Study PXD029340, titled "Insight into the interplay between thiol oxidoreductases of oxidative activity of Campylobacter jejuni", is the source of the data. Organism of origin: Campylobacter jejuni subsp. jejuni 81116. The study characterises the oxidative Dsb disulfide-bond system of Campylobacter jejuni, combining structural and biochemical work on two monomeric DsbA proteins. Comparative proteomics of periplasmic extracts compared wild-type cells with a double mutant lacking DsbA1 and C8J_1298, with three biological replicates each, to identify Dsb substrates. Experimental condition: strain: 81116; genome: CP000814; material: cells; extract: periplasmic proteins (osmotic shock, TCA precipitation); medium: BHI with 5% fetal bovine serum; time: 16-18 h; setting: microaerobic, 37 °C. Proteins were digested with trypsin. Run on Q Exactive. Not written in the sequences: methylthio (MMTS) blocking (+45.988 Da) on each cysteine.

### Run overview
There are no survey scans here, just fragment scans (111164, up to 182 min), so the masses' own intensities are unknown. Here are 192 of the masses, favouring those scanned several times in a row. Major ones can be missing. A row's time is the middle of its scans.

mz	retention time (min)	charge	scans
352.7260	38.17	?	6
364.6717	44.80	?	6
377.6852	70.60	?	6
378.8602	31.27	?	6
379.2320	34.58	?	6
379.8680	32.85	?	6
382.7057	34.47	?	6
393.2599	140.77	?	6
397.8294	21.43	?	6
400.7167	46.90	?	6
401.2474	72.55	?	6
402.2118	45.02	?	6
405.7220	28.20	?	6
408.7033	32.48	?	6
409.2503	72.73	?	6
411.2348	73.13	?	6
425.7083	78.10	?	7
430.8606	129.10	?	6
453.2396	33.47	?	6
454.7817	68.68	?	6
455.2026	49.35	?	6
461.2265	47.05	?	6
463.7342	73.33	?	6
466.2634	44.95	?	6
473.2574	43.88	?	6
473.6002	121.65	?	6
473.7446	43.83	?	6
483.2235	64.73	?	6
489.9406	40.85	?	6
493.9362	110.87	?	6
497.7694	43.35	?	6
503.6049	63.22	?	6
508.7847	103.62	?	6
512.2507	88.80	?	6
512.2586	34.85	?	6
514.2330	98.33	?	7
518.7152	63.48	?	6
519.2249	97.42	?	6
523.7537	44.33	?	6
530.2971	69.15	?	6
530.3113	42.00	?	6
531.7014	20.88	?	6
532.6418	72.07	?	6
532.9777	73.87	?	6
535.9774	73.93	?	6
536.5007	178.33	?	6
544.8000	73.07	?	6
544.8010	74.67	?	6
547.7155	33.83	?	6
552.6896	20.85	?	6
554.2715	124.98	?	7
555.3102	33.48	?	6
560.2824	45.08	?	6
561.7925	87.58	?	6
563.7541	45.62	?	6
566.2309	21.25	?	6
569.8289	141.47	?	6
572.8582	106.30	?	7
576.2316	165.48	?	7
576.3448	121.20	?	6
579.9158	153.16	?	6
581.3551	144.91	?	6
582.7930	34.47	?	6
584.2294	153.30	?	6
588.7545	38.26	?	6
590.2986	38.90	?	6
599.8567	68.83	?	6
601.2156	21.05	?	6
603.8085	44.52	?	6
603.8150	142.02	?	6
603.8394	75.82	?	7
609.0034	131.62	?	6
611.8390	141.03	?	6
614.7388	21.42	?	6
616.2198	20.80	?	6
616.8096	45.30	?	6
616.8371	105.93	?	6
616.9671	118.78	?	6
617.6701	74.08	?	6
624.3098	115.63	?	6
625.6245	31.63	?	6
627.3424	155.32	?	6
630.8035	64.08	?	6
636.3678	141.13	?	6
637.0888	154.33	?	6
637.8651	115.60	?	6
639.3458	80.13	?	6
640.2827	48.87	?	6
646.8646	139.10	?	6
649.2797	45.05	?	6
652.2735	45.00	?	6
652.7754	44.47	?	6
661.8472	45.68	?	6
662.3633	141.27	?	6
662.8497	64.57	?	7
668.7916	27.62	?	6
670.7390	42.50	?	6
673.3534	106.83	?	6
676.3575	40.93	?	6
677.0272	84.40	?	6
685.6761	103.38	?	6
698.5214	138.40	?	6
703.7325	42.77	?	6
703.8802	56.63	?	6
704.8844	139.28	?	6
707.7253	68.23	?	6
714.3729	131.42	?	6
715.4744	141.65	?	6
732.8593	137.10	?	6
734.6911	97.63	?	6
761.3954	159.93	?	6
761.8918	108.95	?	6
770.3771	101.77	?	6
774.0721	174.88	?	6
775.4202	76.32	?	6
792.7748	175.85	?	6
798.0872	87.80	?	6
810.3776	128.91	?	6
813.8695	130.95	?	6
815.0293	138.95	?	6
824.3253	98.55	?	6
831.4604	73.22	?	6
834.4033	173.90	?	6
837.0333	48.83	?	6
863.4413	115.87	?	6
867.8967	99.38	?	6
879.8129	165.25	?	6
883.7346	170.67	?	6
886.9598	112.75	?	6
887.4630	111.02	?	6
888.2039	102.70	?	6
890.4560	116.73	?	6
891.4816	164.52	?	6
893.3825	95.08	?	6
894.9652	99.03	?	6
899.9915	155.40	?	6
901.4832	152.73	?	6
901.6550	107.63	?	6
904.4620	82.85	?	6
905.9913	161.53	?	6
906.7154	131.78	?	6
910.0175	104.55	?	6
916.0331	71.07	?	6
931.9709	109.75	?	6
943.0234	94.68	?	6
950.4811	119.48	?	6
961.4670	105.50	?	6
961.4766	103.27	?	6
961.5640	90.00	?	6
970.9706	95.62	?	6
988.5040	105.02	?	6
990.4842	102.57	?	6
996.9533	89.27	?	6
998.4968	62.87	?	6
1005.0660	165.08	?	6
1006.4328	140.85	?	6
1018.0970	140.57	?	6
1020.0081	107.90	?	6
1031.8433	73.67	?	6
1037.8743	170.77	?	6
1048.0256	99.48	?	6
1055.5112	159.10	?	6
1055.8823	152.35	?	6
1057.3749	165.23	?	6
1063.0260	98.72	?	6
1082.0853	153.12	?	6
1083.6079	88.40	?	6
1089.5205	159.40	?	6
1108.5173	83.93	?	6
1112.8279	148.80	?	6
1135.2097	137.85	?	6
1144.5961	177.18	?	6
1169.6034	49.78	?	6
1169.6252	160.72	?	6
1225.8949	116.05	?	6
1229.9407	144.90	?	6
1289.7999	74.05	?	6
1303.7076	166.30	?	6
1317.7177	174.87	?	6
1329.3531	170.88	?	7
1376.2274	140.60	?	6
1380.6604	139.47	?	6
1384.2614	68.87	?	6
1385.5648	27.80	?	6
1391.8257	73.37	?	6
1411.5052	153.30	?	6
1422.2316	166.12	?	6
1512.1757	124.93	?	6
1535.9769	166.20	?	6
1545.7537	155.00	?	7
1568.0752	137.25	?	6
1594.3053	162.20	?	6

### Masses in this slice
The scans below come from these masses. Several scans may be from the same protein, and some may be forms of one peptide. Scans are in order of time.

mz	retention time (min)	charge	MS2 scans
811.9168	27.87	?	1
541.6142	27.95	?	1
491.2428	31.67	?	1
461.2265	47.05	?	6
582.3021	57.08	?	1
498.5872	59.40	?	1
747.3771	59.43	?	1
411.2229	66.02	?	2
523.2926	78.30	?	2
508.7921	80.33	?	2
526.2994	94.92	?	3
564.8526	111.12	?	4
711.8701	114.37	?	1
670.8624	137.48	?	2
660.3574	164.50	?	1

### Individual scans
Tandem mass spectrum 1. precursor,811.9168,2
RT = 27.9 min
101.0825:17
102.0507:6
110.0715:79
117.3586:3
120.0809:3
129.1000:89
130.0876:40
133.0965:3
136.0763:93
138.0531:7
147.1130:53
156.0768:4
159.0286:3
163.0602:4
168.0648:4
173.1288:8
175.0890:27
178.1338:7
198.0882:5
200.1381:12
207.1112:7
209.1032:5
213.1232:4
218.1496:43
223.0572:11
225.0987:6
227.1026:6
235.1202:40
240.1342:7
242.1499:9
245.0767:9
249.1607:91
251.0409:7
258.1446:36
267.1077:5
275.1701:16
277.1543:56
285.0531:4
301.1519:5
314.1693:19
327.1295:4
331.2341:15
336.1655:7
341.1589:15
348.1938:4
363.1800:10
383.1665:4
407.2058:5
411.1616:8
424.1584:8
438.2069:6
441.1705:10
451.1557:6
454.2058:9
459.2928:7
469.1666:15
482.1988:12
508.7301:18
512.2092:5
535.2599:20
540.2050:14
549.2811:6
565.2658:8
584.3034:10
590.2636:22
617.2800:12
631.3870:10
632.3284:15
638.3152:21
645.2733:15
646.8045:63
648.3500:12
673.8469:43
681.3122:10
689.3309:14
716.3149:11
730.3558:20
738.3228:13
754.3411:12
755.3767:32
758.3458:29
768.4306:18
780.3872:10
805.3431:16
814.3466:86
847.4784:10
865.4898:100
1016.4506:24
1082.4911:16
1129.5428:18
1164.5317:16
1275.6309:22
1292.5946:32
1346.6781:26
What it could be:
1) IYAGSEHPHTAQIAK (confident)
Fragment ions: imm. H (110.0715) | y1-NH3 (130.0876) | imm. Y (136.0763) | y1 (147.1130) | y2-H2O (200.1381) | y2 (218.1496) | internal-HP (235.1202) | internal-QI (242.1499) | a2 (249.1607) | internal-EH (267.1077) | b2 (277.1543) | internal-TAQ (301.1519) | y3 (331.2341) | internal-PHT (336.1655) | b3 (348.1938) | internal-PHTA (407.2058) | internal-GSEH (411.1616) | internal-HTAQ (438.2069) | y4 (459.2928) | internal-PHTAQ (535.2599) | b12(2+) (646.8045) | internal-PHTAQI (648.3500) | y13(2+) (673.8469) | b14-NH3(2+) (730.3558) | y14(2+) (755.3767) | b7 (758.3458) | y7 (768.4306) | y8-H2O (847.4784) | y8 (865.4898) | b11 (1164.5317) | y12 (1275.6309) | b12 (1292.5946) | y13 (1346.6781)

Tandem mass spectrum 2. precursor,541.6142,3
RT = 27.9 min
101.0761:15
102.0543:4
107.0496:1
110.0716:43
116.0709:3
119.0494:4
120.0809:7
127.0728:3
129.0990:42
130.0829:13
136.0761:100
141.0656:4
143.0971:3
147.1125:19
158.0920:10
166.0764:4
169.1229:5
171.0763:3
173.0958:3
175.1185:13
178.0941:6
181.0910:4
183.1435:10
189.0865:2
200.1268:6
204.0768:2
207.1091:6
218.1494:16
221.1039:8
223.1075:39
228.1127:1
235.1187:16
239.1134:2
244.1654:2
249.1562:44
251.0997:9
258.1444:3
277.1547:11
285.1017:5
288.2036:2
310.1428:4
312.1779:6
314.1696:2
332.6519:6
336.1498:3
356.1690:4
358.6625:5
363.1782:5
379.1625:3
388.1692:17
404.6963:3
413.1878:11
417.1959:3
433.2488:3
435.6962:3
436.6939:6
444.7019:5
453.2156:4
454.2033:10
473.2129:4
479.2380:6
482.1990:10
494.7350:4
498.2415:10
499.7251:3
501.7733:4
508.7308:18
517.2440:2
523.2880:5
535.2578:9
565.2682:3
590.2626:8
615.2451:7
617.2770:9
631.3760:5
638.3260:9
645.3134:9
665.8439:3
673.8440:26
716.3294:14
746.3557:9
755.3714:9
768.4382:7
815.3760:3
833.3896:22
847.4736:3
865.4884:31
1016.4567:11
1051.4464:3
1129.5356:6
The same neutral mass as scan 1, at another charge and at about the same time. Recurring here: that scan's b2, y1, y2, y7, y8, y13(2+) and y14(2+).
What it could be:
1) IYAGSEHPHTAQIAK (confident)
Fragment ions: imm. E (102.0543) | imm. H (110.0716) | imm. Y (136.0761) | y1 (147.1125) | y2 (218.1494) | a2 (249.1562) | b2 (277.1547) | internal-YAGS (379.1625) | y8(2+) (433.2488) | y9(2+) (501.7733) | internal-PHTAQ (535.2578) | y6 (631.3760) | y12(2+) (638.3260) | y13(2+) (673.8440) | y14(2+) (755.3714) | y7 (768.4382) | y8-H2O (847.4736) | y8 (865.4884)

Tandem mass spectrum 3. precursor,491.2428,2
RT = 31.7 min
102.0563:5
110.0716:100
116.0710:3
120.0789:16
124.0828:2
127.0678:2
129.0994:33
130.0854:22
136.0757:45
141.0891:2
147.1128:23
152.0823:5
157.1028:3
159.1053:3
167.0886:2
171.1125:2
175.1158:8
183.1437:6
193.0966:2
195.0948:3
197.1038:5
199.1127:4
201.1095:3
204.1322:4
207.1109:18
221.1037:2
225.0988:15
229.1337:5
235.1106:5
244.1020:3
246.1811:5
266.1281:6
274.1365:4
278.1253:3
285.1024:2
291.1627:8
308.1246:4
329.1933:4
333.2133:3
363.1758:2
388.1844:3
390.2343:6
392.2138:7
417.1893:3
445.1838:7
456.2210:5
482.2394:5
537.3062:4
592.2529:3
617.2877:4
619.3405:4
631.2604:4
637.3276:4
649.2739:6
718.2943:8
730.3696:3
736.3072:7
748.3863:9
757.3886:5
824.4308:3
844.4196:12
What it could be:
1) HSGYFGSVK (confident)
Fragment ions: imm. H (110.0716) | imm. F (120.0789) | y1-NH3 (130.0854) | imm. Y (136.0757) | y1 (147.1128) | a2 (197.1038) | b2 (225.0988) | y2 (246.1811) | internal-SGY (308.1246) | y3 (333.2133) | y4 (390.2343) | a4 (417.1893) | b4 (445.1838) | precursor-H2O(2+) (482.2394) | y5 (537.3062) | b5 (592.2529) | b6-H2O (631.2604) | b6 (649.2739) | b7-H2O (718.2943) | b7 (736.3072) | y7 (757.3886) | y8 (844.4196)

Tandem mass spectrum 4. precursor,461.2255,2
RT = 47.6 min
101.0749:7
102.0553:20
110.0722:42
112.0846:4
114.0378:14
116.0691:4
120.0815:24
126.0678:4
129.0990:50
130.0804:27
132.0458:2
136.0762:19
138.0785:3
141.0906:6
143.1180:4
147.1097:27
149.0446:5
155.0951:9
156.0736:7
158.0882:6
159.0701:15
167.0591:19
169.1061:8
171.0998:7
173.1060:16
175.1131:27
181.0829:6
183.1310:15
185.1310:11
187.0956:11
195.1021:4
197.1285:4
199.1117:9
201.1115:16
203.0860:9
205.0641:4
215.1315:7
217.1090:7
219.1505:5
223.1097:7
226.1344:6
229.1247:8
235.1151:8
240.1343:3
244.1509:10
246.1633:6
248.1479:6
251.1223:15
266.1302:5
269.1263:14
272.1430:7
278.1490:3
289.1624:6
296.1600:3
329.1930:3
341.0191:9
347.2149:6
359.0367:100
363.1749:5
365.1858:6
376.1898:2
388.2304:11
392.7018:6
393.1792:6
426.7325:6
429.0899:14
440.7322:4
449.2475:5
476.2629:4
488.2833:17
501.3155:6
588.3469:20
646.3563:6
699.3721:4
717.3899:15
What it could be:
1) M(ox)GAGTNVQK (possible)
Fragment ions: b2 (205.0641) | b4-CH4SO (269.1263) | y4 (488.2833) | y6 (646.3563) | y7-H2O (699.3721) | y7 (717.3899)

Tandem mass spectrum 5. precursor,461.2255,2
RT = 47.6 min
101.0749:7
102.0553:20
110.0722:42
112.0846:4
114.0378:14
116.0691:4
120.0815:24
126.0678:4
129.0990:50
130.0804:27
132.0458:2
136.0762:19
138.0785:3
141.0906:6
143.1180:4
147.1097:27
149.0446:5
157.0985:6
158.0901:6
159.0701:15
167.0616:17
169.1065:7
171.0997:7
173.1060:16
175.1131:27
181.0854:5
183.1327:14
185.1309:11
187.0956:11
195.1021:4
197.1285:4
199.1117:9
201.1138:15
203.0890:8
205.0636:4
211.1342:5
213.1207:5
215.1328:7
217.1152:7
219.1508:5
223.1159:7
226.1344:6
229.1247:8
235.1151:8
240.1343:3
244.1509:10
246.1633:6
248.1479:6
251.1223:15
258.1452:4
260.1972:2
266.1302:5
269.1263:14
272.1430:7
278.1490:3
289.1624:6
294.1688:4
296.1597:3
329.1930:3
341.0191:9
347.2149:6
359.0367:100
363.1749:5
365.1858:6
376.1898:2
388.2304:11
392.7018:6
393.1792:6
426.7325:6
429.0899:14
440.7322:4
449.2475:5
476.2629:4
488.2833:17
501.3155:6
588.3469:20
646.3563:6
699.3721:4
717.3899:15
What it could be:
1) M(ox)GAGTNVQK (possible)
Fragment ions: b2 (205.0636) | y2-NH3 (258.1452) | b4-CH4SO (269.1263) | y4 (488.2833) | y6 (646.3563) | y7-H2O (699.3721) | y7 (717.3899)

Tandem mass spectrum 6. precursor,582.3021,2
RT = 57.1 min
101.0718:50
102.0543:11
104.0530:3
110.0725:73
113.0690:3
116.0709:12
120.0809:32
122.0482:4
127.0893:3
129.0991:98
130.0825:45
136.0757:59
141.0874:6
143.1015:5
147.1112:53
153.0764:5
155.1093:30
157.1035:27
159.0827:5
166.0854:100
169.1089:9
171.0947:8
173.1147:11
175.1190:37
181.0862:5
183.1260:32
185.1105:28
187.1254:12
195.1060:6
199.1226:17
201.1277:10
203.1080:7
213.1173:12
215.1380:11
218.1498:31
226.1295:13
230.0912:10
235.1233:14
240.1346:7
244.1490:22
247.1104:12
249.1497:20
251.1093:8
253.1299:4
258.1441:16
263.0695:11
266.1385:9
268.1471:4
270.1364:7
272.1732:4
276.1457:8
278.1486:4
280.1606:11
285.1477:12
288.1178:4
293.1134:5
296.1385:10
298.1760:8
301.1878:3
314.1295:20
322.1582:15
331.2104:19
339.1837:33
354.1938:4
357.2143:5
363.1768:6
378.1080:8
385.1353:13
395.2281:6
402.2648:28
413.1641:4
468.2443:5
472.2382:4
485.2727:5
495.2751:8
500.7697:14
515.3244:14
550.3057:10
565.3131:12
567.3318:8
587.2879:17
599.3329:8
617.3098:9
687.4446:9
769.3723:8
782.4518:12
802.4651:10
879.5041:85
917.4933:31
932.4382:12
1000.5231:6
What it could be:
1) VM(ox)DDTAIALAK (probable)
Fragment ions: imm. M (104.0530) | y1 (147.1112) | y2 (218.1498) | b2 (247.1104) | y4 (402.2648) | b4-CH4SO (413.1641) | precursor-CH4SO(2+) (550.3057) | y7 (687.4446) | b8-CH4SO (769.3723) | y8 (802.4651) | y9 (917.4933) | y10-CH4SO (1000.5231)

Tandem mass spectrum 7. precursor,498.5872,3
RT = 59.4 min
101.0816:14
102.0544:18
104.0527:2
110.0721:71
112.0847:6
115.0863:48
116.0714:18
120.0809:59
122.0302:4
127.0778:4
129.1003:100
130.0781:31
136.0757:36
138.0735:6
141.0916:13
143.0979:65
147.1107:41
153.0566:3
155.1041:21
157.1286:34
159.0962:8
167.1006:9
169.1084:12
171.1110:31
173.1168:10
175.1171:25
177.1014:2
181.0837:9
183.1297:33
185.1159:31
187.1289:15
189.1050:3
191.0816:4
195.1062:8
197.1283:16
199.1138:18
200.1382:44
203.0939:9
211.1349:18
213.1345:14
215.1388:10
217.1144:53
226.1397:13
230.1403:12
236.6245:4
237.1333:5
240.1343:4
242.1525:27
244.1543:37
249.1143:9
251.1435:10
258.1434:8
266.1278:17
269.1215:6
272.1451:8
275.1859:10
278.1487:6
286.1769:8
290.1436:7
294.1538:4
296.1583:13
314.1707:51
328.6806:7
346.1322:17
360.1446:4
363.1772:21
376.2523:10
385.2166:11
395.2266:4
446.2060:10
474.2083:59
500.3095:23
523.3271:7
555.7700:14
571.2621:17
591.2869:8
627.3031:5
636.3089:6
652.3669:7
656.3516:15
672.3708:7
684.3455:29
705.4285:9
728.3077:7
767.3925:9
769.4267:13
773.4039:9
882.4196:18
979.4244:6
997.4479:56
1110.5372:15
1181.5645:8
What it could be:
1) AAVAAIDDDEFTKK (confident)
Fragment ions: imm. E (102.0544) | a2 (115.0863) | imm. F (120.0809) | y1 (147.1107) | b3 (242.1525) | y3 (376.2523) | y4 (523.3271) | y9(2+) (555.7700) | y10(2+) (591.2869) | y5 (652.3669) | y6 (767.3925) | y7 (882.4196) | y8-H2O (979.4244) | y8 (997.4479) | y9 (1110.5372) | y10 (1181.5645)

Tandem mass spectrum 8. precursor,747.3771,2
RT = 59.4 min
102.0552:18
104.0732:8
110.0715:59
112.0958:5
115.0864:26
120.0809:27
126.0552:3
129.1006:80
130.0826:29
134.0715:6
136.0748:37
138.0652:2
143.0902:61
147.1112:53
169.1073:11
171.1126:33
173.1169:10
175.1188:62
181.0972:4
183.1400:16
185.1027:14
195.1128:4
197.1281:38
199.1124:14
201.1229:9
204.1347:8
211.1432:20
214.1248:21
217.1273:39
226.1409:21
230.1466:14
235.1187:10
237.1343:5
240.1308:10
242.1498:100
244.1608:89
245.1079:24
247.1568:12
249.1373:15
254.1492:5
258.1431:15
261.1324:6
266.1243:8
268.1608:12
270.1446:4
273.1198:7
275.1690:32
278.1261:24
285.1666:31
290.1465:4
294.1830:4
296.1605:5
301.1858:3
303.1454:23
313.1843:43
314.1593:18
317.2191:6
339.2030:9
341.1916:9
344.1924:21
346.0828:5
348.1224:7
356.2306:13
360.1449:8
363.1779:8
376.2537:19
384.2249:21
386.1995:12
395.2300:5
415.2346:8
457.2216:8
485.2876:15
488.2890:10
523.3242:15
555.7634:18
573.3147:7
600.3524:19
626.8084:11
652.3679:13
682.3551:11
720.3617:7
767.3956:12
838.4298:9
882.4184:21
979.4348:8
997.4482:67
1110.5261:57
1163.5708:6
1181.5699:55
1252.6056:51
Same neutral mass as scan 7, in a different charge state and at about the same time. Shared peaks include scan 7's y4, y5, y6, y7, y8, y9, y9(2+) and y10.
What it could be:
1) AAVAAIDDDEFTKK (confident)
Fragment ions: imm. E (102.0552) | a2 (115.0864) | imm. F (120.0809) | y1-H2O (129.1006) | y1 (147.1112) | b3 (242.1498) | b4 (313.1843) | a5 (356.2306) | y3 (376.2537) | b5 (384.2249) | y4 (523.3242) | y9(2+) (555.7634) | y11(2+) (626.8084) | y5 (652.3679) | y6 (767.3956) | y7 (882.4184) | y8-H2O (979.4348) | y8 (997.4482) | y9 (1110.5261) | y10-H2O (1163.5708) | y10 (1181.5699) | y11 (1252.6056)

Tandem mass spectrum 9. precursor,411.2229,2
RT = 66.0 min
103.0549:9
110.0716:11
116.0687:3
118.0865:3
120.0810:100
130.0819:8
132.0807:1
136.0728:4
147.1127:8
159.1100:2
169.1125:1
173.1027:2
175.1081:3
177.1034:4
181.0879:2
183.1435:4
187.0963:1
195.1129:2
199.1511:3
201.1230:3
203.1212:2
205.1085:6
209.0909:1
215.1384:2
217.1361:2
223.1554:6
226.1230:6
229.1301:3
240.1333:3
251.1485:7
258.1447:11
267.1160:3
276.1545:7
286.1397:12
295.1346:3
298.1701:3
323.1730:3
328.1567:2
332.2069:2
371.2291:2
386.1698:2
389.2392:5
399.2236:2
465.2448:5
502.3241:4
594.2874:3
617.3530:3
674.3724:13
What it could be:
1) FGDLLEK (confident)
Fragment ions: imm. F (120.0810) | y1 (147.1127) | a2 (177.1034) | y2-H2O (258.1447) | y2 (276.1545) | internal-GDL (286.1397) | y3-H2O (371.2291) | y3 (389.2392) | internal-GDLL (399.2236) | y4 (502.3241) | y5 (617.3530) | y6 (674.3724)

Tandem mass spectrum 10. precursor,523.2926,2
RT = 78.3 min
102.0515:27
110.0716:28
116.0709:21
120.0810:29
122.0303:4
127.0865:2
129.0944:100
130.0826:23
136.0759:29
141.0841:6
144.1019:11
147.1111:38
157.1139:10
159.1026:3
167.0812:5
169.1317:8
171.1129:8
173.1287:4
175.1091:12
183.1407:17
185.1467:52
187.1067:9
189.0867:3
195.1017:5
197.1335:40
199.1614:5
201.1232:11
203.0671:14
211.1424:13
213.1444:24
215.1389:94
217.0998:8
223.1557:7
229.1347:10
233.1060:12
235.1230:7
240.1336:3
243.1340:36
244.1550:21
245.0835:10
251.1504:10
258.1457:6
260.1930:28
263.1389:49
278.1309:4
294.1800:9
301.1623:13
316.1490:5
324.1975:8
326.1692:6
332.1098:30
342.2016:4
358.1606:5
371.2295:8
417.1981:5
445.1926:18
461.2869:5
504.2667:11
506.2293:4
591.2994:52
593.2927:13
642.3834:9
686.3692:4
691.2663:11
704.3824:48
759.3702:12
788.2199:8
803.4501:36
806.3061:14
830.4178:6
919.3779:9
What it could be:
1) EIVLSDELK (confident)
Fragment ions: y1 (147.1111) | a2 (215.1389) | b2 (243.1340) | internal-LSD (316.1490) | internal-SDE (332.1098) | b3 (342.2016) | internal-DEL (358.1606) | y3-H2O (371.2295) | internal-LSDE (445.1926) | y4 (504.2667) | y5 (591.2994) | y6-H2O (686.3692) | y6 (704.3824) | y7 (803.4501)

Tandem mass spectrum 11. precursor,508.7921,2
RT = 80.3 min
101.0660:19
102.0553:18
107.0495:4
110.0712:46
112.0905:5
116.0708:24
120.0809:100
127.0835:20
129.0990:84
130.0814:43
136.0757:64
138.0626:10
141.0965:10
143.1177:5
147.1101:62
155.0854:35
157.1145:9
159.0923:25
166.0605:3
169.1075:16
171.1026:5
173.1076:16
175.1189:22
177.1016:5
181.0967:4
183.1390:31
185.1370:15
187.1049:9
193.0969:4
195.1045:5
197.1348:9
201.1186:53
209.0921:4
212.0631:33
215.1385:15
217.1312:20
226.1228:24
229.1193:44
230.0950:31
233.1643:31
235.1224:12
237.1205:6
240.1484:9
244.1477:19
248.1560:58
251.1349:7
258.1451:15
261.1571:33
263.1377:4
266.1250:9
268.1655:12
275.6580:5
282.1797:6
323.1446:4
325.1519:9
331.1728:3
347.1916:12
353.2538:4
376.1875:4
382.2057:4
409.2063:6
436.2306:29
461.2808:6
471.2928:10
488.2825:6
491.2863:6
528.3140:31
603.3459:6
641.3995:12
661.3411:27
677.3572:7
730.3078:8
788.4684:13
What it could be:
1) VEFLGPINK (confident)
Fragment ions: imm. E (102.0553) | imm. F (120.0809) | y1 (147.1101) | b2 (229.1193) | y2 (261.1571) | internal-LGP (268.1655) | b3 (376.1875) | y4 (471.2928) | y5 (528.3140) | y6 (641.3995) | y7 (788.4684)

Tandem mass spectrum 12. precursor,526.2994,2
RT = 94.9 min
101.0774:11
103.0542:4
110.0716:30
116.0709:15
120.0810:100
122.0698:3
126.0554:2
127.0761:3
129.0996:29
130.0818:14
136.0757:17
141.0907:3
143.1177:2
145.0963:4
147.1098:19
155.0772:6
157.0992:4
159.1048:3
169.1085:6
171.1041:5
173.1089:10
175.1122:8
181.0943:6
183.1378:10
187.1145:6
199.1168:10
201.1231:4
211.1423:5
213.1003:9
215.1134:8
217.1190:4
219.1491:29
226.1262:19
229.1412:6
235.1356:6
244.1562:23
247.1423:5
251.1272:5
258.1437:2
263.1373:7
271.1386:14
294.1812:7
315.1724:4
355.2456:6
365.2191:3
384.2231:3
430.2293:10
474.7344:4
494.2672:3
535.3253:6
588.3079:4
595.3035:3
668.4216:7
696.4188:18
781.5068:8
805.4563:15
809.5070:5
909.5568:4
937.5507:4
What it could be:
1) FVGNVLQFK (possible)
Fragment ions: imm. F (120.0810) | a2 (219.1491) | b2 (247.1423) | internal-VGN (271.1386) | y2 (294.1812) | internal-GNVL (384.2231) | y4 (535.3253) | y7 (805.4563)

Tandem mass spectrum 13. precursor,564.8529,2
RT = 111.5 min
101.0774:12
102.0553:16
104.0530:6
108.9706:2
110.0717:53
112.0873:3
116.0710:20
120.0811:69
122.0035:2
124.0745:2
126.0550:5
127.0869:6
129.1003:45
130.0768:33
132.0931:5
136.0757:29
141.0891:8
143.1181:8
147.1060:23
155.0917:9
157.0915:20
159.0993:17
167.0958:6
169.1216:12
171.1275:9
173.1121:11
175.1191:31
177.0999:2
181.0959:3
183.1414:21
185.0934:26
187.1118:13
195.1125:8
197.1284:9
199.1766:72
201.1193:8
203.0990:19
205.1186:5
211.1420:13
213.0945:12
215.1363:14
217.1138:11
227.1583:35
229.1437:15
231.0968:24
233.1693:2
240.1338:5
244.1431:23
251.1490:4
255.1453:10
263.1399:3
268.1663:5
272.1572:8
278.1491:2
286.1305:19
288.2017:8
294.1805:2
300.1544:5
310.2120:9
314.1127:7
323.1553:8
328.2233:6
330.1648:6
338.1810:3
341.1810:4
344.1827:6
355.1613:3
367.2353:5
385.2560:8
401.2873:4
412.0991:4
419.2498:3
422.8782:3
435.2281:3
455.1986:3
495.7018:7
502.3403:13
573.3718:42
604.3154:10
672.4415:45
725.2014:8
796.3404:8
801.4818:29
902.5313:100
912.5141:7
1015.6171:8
What it could be:
1) LLTEVATILR (confident)
Fragment ions: imm. E (102.0553) | imm. R-NH3 (112.0873) | y1 (175.1191) | y2 (288.2017) | internal-EVA (300.1544) | b3-H2O (310.2120) | b3 (328.2233) | internal-TEV (330.1648) | internal-LTE (344.1827) | y3 (401.2873) | y4 (502.3403) | y5 (573.3718) | y6 (672.4415) | y7 (801.4818) | y8 (902.5313) | y9 (1015.6171)

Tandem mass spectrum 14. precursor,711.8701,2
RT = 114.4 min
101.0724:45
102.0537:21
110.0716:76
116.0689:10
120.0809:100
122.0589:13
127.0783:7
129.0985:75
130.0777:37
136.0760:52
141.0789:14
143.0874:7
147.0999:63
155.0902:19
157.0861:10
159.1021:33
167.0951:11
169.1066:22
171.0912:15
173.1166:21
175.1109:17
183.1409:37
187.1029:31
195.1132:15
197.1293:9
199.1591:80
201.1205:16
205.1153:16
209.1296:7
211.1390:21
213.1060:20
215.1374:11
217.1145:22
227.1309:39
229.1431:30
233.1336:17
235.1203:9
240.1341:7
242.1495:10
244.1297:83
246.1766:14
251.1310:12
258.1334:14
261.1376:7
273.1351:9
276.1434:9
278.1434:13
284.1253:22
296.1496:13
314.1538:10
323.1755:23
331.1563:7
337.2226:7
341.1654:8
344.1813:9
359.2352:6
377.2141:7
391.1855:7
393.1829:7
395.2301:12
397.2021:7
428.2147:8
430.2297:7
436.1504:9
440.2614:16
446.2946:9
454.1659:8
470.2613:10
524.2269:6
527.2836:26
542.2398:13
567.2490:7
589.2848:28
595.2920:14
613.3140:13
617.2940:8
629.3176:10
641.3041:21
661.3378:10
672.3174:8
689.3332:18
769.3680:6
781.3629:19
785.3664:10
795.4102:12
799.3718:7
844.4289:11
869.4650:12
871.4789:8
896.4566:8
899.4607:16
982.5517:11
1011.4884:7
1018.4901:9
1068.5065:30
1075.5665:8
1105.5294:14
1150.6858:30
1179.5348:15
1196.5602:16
What it could be:
1) IIQGDTSLCSIVK (probable)
Fragment ions: y2 (246.1766) | b3-H2O (337.2226) | b4-NH3 (395.2301) | y4 (446.2946) | b5 (527.2836) | y5 (595.2920) | y7 (795.4102) | y8 (896.4566) | y9 (1011.4884) | y10 (1068.5065) | y11-NH3 (1179.5348) | y11 (1196.5602)

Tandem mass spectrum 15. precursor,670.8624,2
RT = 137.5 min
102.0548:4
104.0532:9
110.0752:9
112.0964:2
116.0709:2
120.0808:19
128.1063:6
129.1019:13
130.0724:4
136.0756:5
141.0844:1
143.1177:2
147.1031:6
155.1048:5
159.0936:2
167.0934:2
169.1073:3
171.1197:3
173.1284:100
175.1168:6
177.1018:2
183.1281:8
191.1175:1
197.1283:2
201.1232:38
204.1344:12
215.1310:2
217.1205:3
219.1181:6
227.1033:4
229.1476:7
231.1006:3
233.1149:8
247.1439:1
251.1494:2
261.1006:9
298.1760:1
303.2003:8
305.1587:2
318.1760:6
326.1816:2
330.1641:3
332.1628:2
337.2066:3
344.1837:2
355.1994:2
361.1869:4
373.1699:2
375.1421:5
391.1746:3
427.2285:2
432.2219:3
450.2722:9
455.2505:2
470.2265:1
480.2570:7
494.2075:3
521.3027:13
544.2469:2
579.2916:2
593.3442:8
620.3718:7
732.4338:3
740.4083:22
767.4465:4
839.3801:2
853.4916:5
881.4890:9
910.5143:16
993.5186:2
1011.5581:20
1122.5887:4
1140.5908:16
What it could be:
1) SLETGIFLSAFR (confident)
Fragment ions: imm. E (102.0548) | imm. F (120.0808) | a2 (173.1284) | y1 (175.1168) | b2 (201.1232) | y2-NH3 (305.1587) | b3 (330.1641) | internal-LET (344.1837) | b5-H2O (470.2265) | y4 (480.2570) | y5 (593.3442) | y6 (740.4083) | y7 (853.4916) | y8 (910.5143) | y9 (1011.5581) | y10-H2O (1122.5887) | y10 (1140.5908)

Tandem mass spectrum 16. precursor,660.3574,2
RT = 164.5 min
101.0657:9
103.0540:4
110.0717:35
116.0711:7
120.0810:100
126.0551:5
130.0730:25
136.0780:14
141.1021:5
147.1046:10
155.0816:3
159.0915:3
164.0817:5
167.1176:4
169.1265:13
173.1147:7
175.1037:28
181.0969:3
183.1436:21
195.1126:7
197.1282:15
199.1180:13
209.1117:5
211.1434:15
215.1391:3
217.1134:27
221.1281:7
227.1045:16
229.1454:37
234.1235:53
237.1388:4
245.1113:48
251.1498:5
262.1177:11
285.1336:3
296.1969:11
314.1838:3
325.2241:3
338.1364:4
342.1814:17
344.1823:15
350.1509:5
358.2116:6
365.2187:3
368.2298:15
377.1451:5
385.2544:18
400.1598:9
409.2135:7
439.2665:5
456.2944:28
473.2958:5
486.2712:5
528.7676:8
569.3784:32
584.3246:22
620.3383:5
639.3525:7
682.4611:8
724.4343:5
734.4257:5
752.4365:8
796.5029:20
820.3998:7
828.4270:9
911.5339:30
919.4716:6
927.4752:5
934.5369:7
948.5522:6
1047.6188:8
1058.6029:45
What it could be:
1) NFFDNLLAPLR (confident)
Fragment ions: imm. F (120.0810) | a2 (234.1235) | b2 (262.1177) | y3-NH3 (368.2298) | internal-FDN (377.1451) | y3 (385.2544) | y4-NH3 (439.2665) | y4 (456.2944) | y5 (569.3784) | y6 (682.4611) | y7 (796.5029) | y8 (911.5339) | y9 (1058.6029)

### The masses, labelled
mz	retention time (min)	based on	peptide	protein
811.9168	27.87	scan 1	IYAGSEHPHTAQIAK	rplM
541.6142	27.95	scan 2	IYAGSEHPHTAQIAK	rplM
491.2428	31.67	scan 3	HSGYFGSVK	rplM
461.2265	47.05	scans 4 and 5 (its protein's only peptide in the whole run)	M(ox)GAGTNVQK (only a guess)	Helicase ATP-binding domain-containing protein (A0AAN3QZE9), if the peptide is right (rests on one peptide)
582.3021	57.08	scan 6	VM(ox)DDTAIALAK	pyrH
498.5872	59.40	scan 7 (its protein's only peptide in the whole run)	AAVAAIDDDEFTKK	hisC (rests on one peptide)
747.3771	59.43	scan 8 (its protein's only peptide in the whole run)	AAVAAIDDDEFTKK	hisC (rests on one peptide)
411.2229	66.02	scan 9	FGDLLEK	rplM
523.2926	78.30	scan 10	EIVLSDELK	Cytolethal distending toxin C (G1BJ34)
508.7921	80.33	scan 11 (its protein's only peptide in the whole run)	VEFLGPINK	MoaD/ThiS family protein (A0A5T1A0U7) (rests on one peptide)
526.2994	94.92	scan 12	FVGNVLQFK (only a guess)	VacJ family lipoprotein (A0A5T0PXM7), if the peptide is right
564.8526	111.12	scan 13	LLTEVATILR	rplM
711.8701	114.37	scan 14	IIQGDTSLCSIVK	pyrH
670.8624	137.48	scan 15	SLETGIFLSAFR	Cytolethal distending toxin C (G1BJ34)
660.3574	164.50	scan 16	NFFDNLLAPLR	VacJ family lipoprotein (A0A5T0PXM7)

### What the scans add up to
- Scans 1, 2, 3, 9 and 13: 4 peptides of Large ribosomal subunit protein uL13 (rplM, Q0P8D7). These scans cover residues 27-36, 77-85, 89-95 and 124-138 of its 141 residues.
- Scans 6 and 14: 2 peptides of Uridylate kinase (pyrH, A8FMY0). These scans cover residues 195-205 and 225-237 of its 239 residues.
- Scans 10 and 15: 2 peptides of Cytolethal distending toxin C (G1BJ34). These scans cover residues 6-17 and 32-40 of its 161 residues.